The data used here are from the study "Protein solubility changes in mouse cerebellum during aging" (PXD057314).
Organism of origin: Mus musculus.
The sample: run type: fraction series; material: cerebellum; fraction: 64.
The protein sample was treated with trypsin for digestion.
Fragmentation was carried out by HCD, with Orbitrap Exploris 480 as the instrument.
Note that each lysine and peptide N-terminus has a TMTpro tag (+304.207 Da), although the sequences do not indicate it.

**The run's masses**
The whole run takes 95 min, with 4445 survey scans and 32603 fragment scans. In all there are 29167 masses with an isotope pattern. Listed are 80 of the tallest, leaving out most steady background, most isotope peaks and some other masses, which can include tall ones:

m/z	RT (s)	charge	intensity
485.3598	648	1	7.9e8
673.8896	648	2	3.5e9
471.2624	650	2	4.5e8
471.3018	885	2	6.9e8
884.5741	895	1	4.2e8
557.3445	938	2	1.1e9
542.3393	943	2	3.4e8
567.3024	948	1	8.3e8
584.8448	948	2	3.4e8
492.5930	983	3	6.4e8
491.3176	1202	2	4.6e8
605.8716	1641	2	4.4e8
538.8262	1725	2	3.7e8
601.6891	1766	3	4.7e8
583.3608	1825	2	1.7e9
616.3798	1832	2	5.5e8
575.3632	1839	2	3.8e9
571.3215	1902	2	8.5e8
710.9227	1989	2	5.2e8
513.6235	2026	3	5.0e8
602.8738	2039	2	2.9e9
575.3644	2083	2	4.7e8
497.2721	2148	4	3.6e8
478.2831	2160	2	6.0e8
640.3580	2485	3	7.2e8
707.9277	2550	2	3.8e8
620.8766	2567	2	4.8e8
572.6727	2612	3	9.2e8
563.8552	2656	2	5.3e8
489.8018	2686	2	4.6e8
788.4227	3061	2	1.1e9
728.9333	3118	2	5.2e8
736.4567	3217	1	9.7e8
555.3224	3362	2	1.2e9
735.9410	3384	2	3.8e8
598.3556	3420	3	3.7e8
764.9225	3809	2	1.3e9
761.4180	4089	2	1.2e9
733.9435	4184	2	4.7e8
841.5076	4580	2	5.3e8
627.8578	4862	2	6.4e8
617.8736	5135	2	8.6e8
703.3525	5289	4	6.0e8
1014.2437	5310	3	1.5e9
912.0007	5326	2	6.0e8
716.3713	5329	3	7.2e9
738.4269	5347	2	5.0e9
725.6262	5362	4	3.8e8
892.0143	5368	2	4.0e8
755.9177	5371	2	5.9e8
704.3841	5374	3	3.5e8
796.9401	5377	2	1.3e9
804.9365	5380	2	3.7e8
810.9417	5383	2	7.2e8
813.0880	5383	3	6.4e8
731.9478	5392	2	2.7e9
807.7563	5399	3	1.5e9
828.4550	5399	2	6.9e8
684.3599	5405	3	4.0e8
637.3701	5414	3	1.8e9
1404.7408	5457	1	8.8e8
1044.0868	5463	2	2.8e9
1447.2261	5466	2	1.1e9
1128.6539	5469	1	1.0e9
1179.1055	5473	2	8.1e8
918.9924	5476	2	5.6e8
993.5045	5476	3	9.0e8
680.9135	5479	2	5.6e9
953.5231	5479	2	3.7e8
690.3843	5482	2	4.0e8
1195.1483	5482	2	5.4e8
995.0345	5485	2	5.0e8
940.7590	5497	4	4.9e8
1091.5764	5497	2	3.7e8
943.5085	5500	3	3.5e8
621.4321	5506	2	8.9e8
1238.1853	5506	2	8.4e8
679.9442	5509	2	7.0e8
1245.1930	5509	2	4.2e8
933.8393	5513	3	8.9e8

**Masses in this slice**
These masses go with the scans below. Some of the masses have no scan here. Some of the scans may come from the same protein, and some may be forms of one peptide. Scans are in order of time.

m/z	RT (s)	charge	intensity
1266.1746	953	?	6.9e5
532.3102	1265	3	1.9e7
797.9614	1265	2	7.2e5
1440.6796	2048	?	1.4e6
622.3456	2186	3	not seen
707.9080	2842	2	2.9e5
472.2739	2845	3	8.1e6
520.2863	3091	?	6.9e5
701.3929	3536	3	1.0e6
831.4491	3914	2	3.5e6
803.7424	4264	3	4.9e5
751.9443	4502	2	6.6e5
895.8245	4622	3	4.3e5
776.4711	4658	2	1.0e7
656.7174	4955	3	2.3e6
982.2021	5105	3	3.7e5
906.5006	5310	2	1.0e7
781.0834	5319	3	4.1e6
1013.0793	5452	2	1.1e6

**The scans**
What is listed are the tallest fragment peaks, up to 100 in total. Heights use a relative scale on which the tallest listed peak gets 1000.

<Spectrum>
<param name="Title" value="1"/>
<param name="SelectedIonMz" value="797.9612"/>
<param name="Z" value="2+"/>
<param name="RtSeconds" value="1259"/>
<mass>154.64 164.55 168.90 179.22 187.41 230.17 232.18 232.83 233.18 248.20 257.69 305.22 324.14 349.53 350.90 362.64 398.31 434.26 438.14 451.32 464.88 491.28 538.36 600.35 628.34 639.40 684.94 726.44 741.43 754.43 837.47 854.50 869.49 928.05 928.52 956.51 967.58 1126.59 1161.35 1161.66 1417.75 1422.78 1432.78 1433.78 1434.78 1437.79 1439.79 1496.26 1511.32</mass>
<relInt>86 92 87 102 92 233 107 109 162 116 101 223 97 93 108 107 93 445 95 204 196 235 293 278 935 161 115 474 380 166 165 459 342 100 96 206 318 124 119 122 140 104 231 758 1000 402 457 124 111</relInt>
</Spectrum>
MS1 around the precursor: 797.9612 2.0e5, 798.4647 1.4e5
Ranking:
* EGHLQSTSK 99%
From: Myosin phosphatase Rho-interacting protein (Mprip, Q5SWZ5)
Ions assigned: 451.32: y1, 538.36: y2, 639.40: y3, 726.44: y4, 854.50: y5, 967.58: y6, 1161.66: y8, 434.26: b1, 491.28: b2, 628.34: b3, 741.43: b4, 869.49: b5, 956.51: b6, 837.47: y5-NH3, 1126.59: b8-H2O, 600.35: a3, 928.52: a6, 305.22: cleaved tag

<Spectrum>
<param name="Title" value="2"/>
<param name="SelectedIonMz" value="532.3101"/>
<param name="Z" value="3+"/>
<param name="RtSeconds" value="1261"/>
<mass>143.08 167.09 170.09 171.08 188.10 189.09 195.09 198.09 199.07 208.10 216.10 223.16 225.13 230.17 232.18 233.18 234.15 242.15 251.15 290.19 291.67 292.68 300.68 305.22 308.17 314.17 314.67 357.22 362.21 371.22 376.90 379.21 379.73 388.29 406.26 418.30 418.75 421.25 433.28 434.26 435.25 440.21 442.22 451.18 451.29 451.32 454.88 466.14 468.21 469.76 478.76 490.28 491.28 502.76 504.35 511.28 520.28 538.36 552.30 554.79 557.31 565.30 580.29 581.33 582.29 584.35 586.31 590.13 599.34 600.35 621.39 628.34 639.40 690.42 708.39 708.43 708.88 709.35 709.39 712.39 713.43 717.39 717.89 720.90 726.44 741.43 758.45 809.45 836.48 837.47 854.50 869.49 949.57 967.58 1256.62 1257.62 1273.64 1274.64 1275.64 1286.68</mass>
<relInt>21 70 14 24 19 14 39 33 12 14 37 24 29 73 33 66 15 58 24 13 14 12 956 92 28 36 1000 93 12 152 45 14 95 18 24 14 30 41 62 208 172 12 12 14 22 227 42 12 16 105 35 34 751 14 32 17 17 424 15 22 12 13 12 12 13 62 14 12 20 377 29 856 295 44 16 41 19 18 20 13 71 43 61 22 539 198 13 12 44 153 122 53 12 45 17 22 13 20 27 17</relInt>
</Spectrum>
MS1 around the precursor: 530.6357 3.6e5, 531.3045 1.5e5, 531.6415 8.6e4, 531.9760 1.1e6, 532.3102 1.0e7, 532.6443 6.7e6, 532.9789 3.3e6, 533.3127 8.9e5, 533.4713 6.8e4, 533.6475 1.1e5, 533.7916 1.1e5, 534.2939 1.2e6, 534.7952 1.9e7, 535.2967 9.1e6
Same neutral mass as scan 1, in a different charge state and at about the same time. Recurring here: scan 1's b4, b5, y1, y2, y3, y4, y5 and y6.
Ranking:
* EGHLQSTSK 99%
From: Myosin phosphatase Rho-interacting protein (Mprip, Q5SWZ5)
Ions assigned: 451.32: y1, 538.36: y2, 639.40: y3, 726.44: y4, 854.50: y5, 967.58: y6, 581.33: y8²⁺, 434.26: b1, 491.28: b2, 628.34: b3, 314.67: b3²⁺, 741.43: b4, 371.22: b4²⁺, 869.49: b5, 435.25: b5²⁺, 478.76: b6²⁺, 621.39: y3-H2O, 708.43: y4-H2O, 836.48: y5-H2O, 837.47: y5-NH3, 418.75: y5-H2O²⁺, 949.57: y6-H2O, 362.21: b4-H2O²⁺, 469.76: b6-H2O²⁺, 520.28: b7-H2O²⁺, 406.26: a1, 600.35: a3, 713.43: a4, 167.09: GH-CO internal, 171.08: ST-H2O internal, 188.10: QS-CO internal, 189.09: ST internal, 195.09: GH internal, 198.09: QS-H2O internal, 216.10: QS internal, 223.16: HL-CO internal, 242.15: LQ internal, 251.15: HL internal, 308.17: GHL internal, 379.21: HLQ internal, 305.22: cleaved tag

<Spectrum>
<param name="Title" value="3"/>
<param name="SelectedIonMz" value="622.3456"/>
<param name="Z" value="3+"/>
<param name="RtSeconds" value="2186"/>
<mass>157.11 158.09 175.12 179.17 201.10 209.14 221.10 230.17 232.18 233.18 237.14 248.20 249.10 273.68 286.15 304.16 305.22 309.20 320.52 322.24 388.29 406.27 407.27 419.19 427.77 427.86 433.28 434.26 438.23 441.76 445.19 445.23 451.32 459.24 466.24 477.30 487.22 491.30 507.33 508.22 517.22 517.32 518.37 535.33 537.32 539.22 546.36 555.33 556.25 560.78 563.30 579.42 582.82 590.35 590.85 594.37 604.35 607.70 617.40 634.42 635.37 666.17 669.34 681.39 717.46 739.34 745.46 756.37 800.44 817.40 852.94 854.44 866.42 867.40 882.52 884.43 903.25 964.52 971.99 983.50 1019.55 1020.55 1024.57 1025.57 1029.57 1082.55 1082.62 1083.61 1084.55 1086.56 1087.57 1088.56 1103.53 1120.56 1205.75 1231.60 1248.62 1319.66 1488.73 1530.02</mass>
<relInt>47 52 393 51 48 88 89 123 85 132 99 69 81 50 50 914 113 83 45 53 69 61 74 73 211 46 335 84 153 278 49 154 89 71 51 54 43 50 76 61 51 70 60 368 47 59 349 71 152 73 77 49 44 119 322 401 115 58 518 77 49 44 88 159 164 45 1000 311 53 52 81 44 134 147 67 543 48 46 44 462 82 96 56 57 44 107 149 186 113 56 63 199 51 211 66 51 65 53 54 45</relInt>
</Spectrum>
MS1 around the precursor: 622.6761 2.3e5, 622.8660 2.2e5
Ranking:
* QLAQHVQSLHDER 90%
From: Myosin phosphatase Rho-interacting protein (Mprip, Q5SWZ5)
Ions assigned: 175.12: y1, 304.16: y2, 419.19: y3, 556.25: y4, 669.34: y5, 756.37: y6, 884.43: y7, 983.50: y8, 1120.56: y9, 560.78: y9²⁺, 1248.62: y10, 1319.66: y11, 433.28: b1, 546.36: b2, 617.40: b3, 745.46: b4, 882.52: b5, 441.76: b5²⁺, 491.30: b6²⁺, 555.33: b7²⁺, 157.11: y1-H2O, 158.09: y1-NH3, 286.15: y2-H2O, 539.22: y4-NH3, 739.34: y6-NH3, 866.42: y7-H2O, 867.40: y7-NH3, 1103.53: y9-NH3, 1231.60: y10-NH3, 518.37: a2, 717.46: a4, 209.14: HV-CO internal, 237.14: HV internal, 305.22: cleaved tag

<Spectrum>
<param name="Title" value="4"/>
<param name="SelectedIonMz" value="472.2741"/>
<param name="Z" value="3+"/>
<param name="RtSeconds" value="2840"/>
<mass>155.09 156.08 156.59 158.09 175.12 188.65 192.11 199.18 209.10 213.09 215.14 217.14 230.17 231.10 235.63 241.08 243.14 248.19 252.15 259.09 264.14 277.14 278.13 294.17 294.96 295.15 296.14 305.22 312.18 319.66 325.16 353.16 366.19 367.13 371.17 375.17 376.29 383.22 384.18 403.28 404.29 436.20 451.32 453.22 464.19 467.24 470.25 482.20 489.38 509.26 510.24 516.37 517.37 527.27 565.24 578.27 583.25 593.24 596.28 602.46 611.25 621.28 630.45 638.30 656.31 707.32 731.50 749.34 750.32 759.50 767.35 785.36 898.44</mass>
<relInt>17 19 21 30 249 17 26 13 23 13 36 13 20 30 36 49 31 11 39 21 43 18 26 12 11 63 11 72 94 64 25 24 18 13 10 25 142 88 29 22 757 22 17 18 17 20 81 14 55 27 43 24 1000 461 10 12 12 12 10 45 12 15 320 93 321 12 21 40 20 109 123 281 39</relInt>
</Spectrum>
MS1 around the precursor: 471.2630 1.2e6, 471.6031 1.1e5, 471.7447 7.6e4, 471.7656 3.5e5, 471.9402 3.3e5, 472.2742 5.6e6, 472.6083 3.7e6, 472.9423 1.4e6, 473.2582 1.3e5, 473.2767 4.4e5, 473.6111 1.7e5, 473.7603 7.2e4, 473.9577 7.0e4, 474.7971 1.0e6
Ranking:
* VLLEEGSAHR 99%
From: Ubiquitin-like protein 4A (Ubl4a, P21126)
Ions assigned: 175.12: y1, 312.18: y2, 156.59: y2²⁺, 383.22: y3, 192.11: y3²⁺, 470.25: y4, 235.63: y4²⁺, 527.27: y5, 264.14: y5²⁺, 656.31: y6, 785.36: y7, 898.44: y8, 404.29: b1, 517.37: b2, 630.45: b3, 759.50: b4, 158.09: y1-NH3, 294.17: y2-H2O, 295.15: y2-NH3, 366.19: y3-NH3, 453.22: y4-NH3, 509.26: y5-H2O, 510.24: y5-NH3, 638.30: y6-H2O, 319.66: y6-H2O²⁺, 767.35: y7-H2O, 384.18: y7-H2O²⁺, 376.29: a1, 489.38: a2, 602.46: a3, 731.50: a4, 209.10: AH internal, 215.14: LE-CO internal, 231.10: EE-CO internal, 241.08: EE-H2O internal, 243.14: LE internal, 259.09: EE internal, 278.13: SAH-H2O internal, 296.14: SAH internal, 353.16: GSAH internal, 305.22: cleaved tag

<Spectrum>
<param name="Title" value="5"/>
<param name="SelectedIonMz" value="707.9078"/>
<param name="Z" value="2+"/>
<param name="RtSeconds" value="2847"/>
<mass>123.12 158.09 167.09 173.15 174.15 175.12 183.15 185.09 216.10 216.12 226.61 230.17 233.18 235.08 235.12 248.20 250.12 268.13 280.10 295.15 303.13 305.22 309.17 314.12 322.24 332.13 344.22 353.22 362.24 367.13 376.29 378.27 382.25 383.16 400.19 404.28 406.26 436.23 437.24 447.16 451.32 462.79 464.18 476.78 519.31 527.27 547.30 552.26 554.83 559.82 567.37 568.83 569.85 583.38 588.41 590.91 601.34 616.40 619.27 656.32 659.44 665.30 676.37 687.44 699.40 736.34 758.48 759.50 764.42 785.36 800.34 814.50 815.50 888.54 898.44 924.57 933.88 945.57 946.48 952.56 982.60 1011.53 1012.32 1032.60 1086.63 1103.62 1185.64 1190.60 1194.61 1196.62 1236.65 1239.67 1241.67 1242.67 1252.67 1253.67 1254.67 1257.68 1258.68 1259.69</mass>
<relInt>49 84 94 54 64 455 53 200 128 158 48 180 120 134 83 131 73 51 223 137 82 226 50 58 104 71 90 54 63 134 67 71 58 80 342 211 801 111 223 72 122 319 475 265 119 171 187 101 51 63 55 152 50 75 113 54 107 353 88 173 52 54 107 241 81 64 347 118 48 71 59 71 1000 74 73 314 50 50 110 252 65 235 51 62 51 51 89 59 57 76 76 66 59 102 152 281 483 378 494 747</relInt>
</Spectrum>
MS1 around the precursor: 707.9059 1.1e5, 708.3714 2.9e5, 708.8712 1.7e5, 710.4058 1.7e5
Same neutral mass as scan 4, in a different charge state and at about the same time. The peaks in common include that scan's b1, b4, y1, y5, y6, y7 and y8.
Ranking:
* VLLEEGSAHR 90%
From: Ubiquitin-like protein 4A (Ubl4a, P21126)
Ions assigned: 175.12: y1, 527.27: y5, 656.32: y6, 785.36: y7, 898.44: y8, 1011.53: y9, 404.28: b1, 759.50: b4, 888.54: b5, 945.57: b6, 1032.60: b7, 1103.62: b8, 158.09: y1-NH3, 295.15: y2-NH3, 376.29: a1, 305.22: cleaved tag

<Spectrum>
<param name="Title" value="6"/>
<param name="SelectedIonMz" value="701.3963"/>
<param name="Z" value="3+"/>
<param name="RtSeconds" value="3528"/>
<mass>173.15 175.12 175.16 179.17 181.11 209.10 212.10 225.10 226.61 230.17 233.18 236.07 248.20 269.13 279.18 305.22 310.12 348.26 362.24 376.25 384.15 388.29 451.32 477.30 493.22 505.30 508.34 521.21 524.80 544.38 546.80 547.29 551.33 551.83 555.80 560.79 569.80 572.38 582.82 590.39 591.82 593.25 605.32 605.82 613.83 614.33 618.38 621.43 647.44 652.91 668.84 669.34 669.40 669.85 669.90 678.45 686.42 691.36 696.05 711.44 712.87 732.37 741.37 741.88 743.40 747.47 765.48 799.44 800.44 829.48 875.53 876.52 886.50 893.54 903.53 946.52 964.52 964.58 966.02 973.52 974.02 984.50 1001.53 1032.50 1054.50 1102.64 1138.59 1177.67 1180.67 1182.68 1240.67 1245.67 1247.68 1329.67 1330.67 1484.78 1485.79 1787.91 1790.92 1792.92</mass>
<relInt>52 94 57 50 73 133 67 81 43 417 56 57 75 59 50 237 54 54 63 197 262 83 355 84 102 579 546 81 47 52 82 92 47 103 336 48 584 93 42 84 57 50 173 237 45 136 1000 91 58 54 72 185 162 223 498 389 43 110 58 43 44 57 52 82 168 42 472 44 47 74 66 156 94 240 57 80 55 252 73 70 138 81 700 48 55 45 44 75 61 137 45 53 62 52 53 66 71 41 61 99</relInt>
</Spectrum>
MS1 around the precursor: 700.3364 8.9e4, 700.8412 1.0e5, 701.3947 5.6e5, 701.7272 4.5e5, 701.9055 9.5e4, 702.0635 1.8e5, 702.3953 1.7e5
Ranking:
* AELPNGDHAQSGLGK 90%
From: Brefeldin A-inhibited guanine nucleotide-exchange protein 2 (Arfgef2, A2A5R2)
Ions assigned: 451.32: y1, 508.34: y2, 621.43: y3, 678.45: y4, 765.48: y5, 893.54: y6, 964.58: y7, 551.33: y8²⁺, 1484.78: y12, 799.44: y13²⁺, 376.25: b1, 505.30: b2, 618.38: b3, 829.48: b5, 886.50: b6, 1001.53: b7, 1138.59: b8, 569.80: b8²⁺, 605.32: b9²⁺, 669.34: b10²⁺, 712.87: b11²⁺, 741.37: b12²⁺, 747.47: y5-H2O, 875.53: y6-H2O, 876.52: y6-NH3, 984.50: b7-NH3, 560.79: b8-H2O²⁺, 732.37: b12-H2O²⁺, 348.26: a1, 477.30: a2, 590.39: a3, 181.11: HA-CO internal, 209.10: HA internal, 212.10: PN internal, 269.13: PNG internal, 310.12: GDH internal, 384.15: PNGD internal, 521.21: PNGDH internal, 305.22: cleaved tag, 605.82: b9²⁺ isotope, 669.85: b10²⁺ isotope, 741.88: b12²⁺ isotope, 1485.79: y12 isotope

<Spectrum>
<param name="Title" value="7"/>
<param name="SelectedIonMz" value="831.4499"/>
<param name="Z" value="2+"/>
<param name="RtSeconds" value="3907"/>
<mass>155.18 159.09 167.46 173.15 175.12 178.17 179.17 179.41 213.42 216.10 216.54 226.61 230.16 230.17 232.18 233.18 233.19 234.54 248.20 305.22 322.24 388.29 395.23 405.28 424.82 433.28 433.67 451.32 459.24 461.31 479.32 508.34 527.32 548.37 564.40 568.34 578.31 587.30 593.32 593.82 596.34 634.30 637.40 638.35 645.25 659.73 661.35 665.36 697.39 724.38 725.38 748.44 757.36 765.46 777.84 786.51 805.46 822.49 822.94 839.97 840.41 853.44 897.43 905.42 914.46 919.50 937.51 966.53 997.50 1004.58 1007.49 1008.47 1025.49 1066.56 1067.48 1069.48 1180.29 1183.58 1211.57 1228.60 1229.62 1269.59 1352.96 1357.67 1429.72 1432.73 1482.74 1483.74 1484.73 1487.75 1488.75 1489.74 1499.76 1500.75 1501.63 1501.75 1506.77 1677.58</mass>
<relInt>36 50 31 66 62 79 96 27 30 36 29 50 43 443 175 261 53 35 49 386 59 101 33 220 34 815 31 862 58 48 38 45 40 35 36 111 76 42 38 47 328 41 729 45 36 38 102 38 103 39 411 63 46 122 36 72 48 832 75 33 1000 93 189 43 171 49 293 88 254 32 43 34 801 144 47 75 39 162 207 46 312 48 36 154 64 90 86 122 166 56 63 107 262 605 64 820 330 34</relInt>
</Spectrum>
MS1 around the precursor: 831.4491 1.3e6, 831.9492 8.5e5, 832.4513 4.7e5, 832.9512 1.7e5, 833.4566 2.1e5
Ranking:
* QYEDGQWK 99%
From: Myosin phosphatase Rho-interacting protein (Mprip, Q5SWZ5)
Ions assigned: 451.32: y1, 637.40: y2, 765.46: y3, 822.49: y4, 937.51: y5, 1066.56: y6, 1229.62: y7, 433.28: b1, 596.34: b2, 725.38: b3, 840.41: b4, 897.43: b5, 1025.49: b6, 1211.57: b7, 748.44: y3-NH3, 805.46: y4-NH3, 919.50: y5-H2O, 1007.49: b6-H2O, 1008.47: b6-NH3, 405.28: a1, 568.34: a2, 697.39: a3, 997.50: a6, 1183.58: a7, 822.94: p-NH3²⁺, 159.09: immonium W, 305.22: cleaved tag

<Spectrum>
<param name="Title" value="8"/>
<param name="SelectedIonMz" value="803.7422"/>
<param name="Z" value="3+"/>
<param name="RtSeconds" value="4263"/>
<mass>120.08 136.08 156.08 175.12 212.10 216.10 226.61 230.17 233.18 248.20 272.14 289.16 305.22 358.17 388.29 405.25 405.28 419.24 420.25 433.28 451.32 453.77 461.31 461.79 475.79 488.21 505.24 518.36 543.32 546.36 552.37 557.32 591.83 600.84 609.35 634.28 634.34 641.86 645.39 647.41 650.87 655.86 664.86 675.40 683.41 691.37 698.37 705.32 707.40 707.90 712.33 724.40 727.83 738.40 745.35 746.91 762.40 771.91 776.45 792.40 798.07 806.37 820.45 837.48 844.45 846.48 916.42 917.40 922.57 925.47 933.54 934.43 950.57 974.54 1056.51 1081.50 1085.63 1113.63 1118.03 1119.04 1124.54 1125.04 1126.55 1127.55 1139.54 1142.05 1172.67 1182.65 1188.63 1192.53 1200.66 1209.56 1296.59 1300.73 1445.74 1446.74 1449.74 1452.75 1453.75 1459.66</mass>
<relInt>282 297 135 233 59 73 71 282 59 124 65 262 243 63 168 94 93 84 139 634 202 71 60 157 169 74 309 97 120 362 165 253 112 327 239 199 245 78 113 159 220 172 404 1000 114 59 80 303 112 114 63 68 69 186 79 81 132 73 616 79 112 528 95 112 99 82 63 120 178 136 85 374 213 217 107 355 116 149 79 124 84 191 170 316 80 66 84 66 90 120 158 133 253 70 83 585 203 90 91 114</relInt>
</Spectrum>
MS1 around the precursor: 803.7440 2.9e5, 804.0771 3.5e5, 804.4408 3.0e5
Ranking:
* RSTSTLYSQFQTAESENR 99%
From: Myotubularin-related protein 5 (Sbf1, Q6ZPE2)
Ions assigned: 175.12: y1, 289.16: y2, 505.24: y4, 634.28: y5, 705.32: y6, 806.37: y7, 934.43: y8, 1081.50: y9, 1209.56: y10, 1296.59: y11, 1459.66: y12, 837.48: b5, 419.24: b5²⁺, 950.57: b6, 475.79: b6²⁺, 1113.63: b7, 557.32: b7²⁺, 1200.66: b8, 600.84: b8²⁺, 664.86: b9²⁺, 738.40: b10²⁺, 272.14: y2-NH3, 488.21: y4-NH3, 916.42: y8-H2O, 917.40: y8-NH3, 1192.53: y10-NH3, 820.45: b5-NH3, 933.54: b6-NH3, 1182.65: b8-H2O, 591.83: b8-H2O²⁺, 655.86: b9-H2O²⁺, 922.57: a6, 1085.63: a7, 1172.67: a8, 798.07: p-NH3³⁺, 216.10: SQ internal, 120.08: immonium F, 136.08: immonium Y, 305.22: cleaved tag

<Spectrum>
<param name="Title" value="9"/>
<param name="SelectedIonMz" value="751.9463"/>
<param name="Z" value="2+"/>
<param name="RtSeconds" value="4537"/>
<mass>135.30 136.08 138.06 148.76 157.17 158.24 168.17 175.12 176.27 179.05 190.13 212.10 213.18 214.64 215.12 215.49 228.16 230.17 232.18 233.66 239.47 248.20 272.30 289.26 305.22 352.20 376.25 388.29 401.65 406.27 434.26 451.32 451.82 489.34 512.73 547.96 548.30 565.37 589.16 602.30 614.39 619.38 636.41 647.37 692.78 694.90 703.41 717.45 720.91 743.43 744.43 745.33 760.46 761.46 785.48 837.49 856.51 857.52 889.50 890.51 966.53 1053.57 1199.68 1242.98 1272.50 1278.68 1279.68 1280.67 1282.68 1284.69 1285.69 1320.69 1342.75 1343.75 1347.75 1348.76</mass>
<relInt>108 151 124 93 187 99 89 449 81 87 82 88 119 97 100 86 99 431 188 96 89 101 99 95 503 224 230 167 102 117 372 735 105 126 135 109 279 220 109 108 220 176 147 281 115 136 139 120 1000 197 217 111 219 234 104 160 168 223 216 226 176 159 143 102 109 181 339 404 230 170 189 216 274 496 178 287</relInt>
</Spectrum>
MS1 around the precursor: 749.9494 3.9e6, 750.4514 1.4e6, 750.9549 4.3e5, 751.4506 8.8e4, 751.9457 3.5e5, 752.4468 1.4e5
Ranking:
* ENVIEYK 99%
From: Tyrosine-protein kinase JAK2 (Jak2, Q62120)
Ions assigned: 451.32: y1, 614.39: y2, 743.43: y3, 856.51: y4, 434.26: b1, 548.30: b2, 647.37: b3, 760.46: b4, 889.50: b5, 406.27: a1, 619.38: a3, 136.08: immonium Y, 305.22: cleaved tag, 890.51: b5 isotope

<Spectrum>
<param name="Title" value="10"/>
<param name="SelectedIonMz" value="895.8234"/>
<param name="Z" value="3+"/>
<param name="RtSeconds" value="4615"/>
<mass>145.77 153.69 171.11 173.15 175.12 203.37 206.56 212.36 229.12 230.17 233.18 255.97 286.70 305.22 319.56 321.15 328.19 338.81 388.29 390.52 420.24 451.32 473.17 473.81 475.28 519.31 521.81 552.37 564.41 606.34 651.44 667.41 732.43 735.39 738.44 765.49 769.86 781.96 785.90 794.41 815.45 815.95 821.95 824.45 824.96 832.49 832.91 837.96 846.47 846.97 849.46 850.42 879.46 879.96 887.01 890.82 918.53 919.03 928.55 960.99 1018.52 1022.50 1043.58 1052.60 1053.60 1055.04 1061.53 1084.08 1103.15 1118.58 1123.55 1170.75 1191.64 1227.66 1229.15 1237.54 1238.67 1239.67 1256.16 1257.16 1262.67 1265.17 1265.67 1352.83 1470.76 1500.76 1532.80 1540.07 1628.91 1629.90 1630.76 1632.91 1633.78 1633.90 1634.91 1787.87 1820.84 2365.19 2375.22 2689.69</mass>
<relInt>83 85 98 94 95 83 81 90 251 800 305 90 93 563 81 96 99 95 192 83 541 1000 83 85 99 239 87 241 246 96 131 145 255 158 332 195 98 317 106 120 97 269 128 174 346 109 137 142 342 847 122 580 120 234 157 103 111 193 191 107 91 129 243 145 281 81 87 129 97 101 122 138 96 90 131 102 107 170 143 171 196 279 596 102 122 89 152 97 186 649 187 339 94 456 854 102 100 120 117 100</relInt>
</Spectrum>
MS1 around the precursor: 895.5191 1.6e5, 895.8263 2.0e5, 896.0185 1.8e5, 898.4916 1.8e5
Ranking:
* DVSEDTATSKDYNSLK 99%
From: RalBP1-associated Eps domain-containing protein 2 (Reps2, Q80XA6)
Ions assigned: 451.32: y1, 564.41: y2, 651.44: y3, 765.49: y4, 928.55: y5, 1043.58: y6, 738.44: y7²⁺, 781.96: y8²⁺, 832.49: y9²⁺, 918.53: y11²⁺, 1084.08: y14²⁺, 420.24: b1, 519.31: b2, 606.34: b3, 735.39: b4, 850.42: b5, 1022.50: b7, 1123.55: b8, 821.95: b10²⁺, 879.46: b11²⁺, 960.99: b12²⁺, 1061.53: b14²⁺, 305.22: cleaved tag, 879.96: b11²⁺ isotope, 919.03: y11²⁺ isotope

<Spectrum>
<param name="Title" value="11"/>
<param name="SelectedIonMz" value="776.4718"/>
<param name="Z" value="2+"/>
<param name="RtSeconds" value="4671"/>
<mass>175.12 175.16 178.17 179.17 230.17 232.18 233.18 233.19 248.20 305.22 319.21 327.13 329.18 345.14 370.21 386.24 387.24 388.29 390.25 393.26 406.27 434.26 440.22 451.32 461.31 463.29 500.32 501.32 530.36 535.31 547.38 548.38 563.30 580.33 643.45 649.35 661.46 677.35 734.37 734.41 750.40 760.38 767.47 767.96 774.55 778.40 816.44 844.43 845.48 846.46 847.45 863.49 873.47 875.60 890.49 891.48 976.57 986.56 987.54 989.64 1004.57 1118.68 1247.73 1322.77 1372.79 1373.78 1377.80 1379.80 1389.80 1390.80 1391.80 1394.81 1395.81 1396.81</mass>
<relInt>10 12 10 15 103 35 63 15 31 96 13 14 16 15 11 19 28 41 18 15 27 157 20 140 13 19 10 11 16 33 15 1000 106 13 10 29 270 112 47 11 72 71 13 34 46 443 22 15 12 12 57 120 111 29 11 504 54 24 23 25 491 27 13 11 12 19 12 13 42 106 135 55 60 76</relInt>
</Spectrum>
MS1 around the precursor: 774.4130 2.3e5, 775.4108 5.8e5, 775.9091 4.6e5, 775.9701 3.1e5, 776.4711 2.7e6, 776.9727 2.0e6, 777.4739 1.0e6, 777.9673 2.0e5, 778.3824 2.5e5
Ranking:
* EENTILPK 99%
From: Myosin phosphatase Rho-interacting protein (Mprip, Q5SWZ5)
Ions assigned: 451.32: y1, 548.38: y2, 661.46: y3, 774.55: y4, 875.60: y5, 989.64: y6, 1118.68: y7, 434.26: b1, 563.30: b2, 677.35: b3, 778.40: b4, 891.48: b5, 1004.57: b6, 530.36: y2-H2O, 643.45: y3-H2O, 760.38: b4-H2O, 873.47: b5-H2O, 986.56: b6-H2O, 987.54: b6-NH3, 406.27: a1, 535.31: a2, 649.35: a3, 750.40: a4, 863.49: a5, 976.57: a6, 767.47: p-H2O²⁺, 767.96: p-NH3²⁺, 327.13: ENT-H2O internal, 329.18: NTI internal, 345.14: ENT internal, 305.22: cleaved tag

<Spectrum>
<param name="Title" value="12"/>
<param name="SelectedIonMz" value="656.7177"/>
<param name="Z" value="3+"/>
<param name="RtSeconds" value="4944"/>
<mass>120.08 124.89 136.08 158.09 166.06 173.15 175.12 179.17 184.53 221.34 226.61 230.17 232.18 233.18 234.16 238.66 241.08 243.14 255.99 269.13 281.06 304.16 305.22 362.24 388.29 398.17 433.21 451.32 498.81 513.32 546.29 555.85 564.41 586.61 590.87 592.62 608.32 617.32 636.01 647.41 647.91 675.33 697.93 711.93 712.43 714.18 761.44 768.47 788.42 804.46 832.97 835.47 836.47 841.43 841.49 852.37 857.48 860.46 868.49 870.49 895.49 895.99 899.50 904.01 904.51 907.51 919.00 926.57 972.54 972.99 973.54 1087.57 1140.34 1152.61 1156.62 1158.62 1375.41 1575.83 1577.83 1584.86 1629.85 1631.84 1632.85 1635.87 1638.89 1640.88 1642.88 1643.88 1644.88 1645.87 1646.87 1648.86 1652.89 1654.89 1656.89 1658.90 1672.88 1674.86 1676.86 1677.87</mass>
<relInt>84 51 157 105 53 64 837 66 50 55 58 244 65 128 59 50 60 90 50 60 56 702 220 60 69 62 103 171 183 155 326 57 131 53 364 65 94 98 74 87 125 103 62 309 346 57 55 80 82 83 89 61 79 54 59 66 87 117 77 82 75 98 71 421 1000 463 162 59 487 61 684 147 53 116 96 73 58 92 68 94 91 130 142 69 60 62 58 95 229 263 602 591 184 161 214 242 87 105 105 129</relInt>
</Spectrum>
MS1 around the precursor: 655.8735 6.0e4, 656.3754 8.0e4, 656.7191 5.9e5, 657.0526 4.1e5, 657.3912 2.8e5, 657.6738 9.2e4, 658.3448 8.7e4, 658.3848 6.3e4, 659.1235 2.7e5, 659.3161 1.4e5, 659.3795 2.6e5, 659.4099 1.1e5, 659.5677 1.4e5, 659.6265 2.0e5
Ranking:
* GSKDLAIEIEER 99%
From: THO complex 5 (Thoc5, A0A0R4J0J6)
Ions assigned: 175.12: y1, 304.16: y2, 433.21: y3, 546.29: y4, 675.33: y5, 788.42: y6, 972.54: y8, 1087.57: y9, 362.24: b1, 498.81: b4²⁺, 590.87: b6²⁺, 647.41: b7²⁺, 711.93: b8²⁺, 768.47: b9²⁺, 158.09: y1-NH3, 305.22: cleaved tag, 647.91: b7²⁺ isotope, 712.43: b8²⁺ isotope

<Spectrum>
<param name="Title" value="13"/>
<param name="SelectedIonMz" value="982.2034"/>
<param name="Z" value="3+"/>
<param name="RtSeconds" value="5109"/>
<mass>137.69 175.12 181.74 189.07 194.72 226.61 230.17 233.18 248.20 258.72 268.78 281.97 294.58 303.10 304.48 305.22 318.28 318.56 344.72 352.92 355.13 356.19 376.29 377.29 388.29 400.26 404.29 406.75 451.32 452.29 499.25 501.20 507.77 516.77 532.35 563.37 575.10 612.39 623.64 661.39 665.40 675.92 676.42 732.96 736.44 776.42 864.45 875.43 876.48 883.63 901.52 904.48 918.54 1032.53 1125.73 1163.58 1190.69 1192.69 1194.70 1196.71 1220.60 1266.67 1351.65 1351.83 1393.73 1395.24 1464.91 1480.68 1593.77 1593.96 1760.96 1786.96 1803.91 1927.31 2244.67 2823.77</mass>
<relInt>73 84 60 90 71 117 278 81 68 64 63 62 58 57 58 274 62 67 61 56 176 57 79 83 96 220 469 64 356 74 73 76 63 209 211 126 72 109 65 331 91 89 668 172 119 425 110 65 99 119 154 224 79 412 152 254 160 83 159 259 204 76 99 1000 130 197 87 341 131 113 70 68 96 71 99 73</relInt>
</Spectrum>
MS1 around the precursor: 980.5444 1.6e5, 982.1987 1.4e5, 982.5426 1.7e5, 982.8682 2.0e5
Ranking:
* VQEDQQMGMEIPENQKK 99%
From: Spermatogenesis-associated protein 13 (Spata13, Q5DU57)
Ions assigned: 451.32: y1, 883.63: y2, 1125.73: y4, 563.37: y4²⁺, 1351.83: y6, 676.42: y6²⁺, 1464.91: y7, 732.96: y7²⁺, 1593.96: y8, 404.29: b1, 532.35: b2, 661.39: b3, 776.42: b4, 904.48: b5, 1032.53: b6, 1163.58: b7, 1220.60: b8, 1351.65: b9, 1480.68: b10, 1593.77: b11, 376.29: a1, 876.48: a5, 189.07: MG internal, 501.20: QEDQ internal, 901.52: PENQK internal, 305.22: cleaved tag

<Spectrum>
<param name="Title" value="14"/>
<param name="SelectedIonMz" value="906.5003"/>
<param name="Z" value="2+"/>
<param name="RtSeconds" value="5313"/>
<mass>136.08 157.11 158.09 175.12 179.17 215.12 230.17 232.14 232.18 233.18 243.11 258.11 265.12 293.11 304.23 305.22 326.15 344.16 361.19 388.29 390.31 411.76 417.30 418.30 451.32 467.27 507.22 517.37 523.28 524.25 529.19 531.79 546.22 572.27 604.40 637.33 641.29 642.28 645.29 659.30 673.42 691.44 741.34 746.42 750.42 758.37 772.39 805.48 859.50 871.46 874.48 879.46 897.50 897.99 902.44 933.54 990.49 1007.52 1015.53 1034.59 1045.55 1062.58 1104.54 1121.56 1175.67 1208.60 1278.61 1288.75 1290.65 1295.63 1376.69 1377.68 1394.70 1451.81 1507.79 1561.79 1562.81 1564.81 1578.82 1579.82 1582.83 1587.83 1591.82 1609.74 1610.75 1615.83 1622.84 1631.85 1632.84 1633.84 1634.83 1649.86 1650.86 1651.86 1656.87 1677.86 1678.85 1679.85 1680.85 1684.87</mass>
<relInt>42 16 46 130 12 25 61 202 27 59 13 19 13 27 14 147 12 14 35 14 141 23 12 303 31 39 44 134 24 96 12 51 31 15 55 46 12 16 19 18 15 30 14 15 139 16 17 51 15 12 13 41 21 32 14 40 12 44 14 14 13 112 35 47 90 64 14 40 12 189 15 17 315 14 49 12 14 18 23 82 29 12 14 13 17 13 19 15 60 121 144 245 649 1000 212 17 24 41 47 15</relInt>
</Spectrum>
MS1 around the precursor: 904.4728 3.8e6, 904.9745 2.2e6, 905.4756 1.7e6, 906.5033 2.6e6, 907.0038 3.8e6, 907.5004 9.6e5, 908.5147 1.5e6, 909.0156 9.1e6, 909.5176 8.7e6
Ranking:
* IVSSNQELIYEGR 99%
From: Serine/threonine-protein kinase TBK1 (Tbk1, Q9WUN2)
Ions assigned: 175.12: y1, 232.14: y2, 361.19: y3, 524.25: y4, 637.33: y5, 750.42: y6, 879.46: y7, 1007.52: y8, 1121.56: y9, 1208.60: y10, 1295.63: y11, 1394.70: y12, 418.30: b1, 517.37: b2, 604.40: b3, 691.44: b4, 805.48: b5, 933.54: b6, 1062.58: b7, 1175.67: b8, 1288.75: b9, 1451.81: b10, 157.11: y1-H2O, 158.09: y1-NH3, 215.12: y2-NH3, 344.16: y3-NH3, 507.22: y4-NH3, 990.49: y8-NH3, 1104.54: y9-NH3, 1278.61: y11-NH3, 1376.69: y12-H2O, 1377.68: y12-NH3, 673.42: b4-H2O, 1045.55: b7-NH3, 390.31: a1, 1034.59: a7, 897.50: p-H2O²⁺, 897.99: p-NH3²⁺, 243.11: NQ internal, 258.11: QE internal, 265.12: YE-CO internal, 293.11: YE internal, 136.08: immonium Y, 305.22: cleaved tag

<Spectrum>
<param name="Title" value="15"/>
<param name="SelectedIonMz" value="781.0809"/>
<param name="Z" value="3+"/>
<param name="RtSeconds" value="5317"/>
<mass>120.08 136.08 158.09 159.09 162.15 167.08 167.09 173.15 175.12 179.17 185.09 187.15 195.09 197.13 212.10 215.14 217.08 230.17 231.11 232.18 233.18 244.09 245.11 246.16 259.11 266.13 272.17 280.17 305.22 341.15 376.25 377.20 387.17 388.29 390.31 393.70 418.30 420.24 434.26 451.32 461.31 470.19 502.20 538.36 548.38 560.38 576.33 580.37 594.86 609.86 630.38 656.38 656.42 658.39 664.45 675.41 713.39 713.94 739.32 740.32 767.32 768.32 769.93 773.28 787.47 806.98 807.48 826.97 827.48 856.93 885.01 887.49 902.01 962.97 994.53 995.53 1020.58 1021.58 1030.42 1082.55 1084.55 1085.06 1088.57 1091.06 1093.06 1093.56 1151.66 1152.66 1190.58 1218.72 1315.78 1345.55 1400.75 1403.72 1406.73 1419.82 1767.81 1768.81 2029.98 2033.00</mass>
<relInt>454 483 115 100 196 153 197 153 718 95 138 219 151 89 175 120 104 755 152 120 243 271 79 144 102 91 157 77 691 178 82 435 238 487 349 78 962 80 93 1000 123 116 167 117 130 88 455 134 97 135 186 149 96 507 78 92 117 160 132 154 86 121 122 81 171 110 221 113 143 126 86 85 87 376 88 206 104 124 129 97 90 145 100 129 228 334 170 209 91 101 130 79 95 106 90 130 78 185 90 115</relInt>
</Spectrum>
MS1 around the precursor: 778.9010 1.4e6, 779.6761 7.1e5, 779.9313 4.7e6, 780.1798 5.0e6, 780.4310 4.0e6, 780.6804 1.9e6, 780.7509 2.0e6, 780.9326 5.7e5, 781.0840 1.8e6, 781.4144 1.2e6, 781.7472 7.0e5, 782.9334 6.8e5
Ranking:
* LPDQEMGDGKGLDMAR 90%
From: Brefeldin A-inhibited guanine nucleotide-exchange protein 2 (Arfgef2, A2A5R2)
Ions assigned: 175.12: y1, 246.16: y2, 377.20: y3, 1151.66: y8, 576.33: y8²⁺, 418.30: b1, 630.38: b3, 887.49: b5, 1190.58: b8, 158.09: y1-NH3, 390.31: a1, 305.22: cleaved tag, 1152.66: y8 isotope

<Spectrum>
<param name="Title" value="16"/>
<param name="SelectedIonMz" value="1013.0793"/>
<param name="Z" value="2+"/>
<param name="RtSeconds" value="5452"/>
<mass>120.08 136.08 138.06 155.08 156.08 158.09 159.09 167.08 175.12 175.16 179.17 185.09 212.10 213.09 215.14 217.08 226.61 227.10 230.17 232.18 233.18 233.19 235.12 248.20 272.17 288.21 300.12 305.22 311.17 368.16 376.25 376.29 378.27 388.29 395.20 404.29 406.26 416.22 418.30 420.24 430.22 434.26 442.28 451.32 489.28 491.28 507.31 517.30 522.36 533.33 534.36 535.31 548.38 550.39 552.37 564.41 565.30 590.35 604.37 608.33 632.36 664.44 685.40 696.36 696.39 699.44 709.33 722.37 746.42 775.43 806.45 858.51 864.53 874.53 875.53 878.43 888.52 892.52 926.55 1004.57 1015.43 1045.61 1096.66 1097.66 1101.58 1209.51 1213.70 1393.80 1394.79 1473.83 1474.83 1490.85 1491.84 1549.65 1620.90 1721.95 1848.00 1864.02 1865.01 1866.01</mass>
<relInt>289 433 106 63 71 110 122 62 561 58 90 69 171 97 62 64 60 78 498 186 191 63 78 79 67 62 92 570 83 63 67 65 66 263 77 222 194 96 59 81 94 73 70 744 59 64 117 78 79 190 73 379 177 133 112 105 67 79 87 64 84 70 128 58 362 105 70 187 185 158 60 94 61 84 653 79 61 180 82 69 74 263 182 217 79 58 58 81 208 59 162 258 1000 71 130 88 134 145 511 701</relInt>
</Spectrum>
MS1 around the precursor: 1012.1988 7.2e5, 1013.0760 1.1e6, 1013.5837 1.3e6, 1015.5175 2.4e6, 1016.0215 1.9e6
Ranking:
* TEPPAEGLLQPVNLSR 99%
From: Nucleolar protein 6 (Nol6, Q8R5K4)
Ions assigned: 175.12: y1, 489.28: y4, 685.40: y6, 926.55: y8, 1096.66: y10, 1393.80: y13, 1490.85: y14, 406.26: b1, 535.31: b2, 632.36: b3, 158.09: y1-NH3, 1473.83: y14-NH3, 517.30: b2-H2O, 378.27: a1, 507.31: a2, 604.37: a3, 1004.57: p-NH3²⁺, 305.22: cleaved tag, 1097.66: y10 isotope

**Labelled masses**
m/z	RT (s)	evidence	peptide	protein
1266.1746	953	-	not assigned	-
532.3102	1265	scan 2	EGHLQSTSK	Mprip
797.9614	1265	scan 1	EGHLQSTSK	Mprip
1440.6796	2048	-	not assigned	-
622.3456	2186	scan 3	QLAQHVQSLHDER	Mprip
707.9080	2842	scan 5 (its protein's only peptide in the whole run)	VLLEEGSAHR	Ubl4a (rests on one peptide)
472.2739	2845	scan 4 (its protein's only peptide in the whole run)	VLLEEGSAHR	Ubl4a (rests on one peptide)
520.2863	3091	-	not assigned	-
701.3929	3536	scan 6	AELPNGDHAQSGLGK	Arfgef2
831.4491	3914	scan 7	QYEDGQWK	Mprip
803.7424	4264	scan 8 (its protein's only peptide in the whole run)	RSTSTLYSQFQTAESENR	Sbf1 (rests on one peptide)
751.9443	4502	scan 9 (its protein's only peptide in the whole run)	ENVIEYK	Jak2 (rests on one peptide)
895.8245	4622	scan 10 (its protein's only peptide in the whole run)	DVSEDTATSKDYNSLK	Reps2 (rests on one peptide)
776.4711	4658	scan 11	EENTILPK	Mprip
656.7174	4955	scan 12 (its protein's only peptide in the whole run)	GSKDLAIEIEER	Thoc5 (rests on one peptide)
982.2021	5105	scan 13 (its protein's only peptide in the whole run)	VQEDQQMGMEIPENQKK	Spata13 (rests on one peptide)
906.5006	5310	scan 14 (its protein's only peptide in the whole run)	IVSSNQELIYEGR	Tbk1 (rests on one peptide)
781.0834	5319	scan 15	LPDQEMGDGKGLDMAR	Arfgef2
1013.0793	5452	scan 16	TEPPAEGLLQPVNLSR	Nol6

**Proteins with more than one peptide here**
- Scans 1, 2, 3, 7 and 11: 4 peptides of Myosin phosphatase Rho-interacting protein (Mprip, Q5SWZ5). These scans cover residues 360-367, 940-952, 1127-1134 and 1142-1150 of its 2269 residues.
- Scans 6 and 15: 2 peptides of Brefeldin A-inhibited guanine nucleotide-exchange protein 2 (Arfgef2, A2A5R2). These scans cover residues 248-262 and 603-618 of its 1792 residues.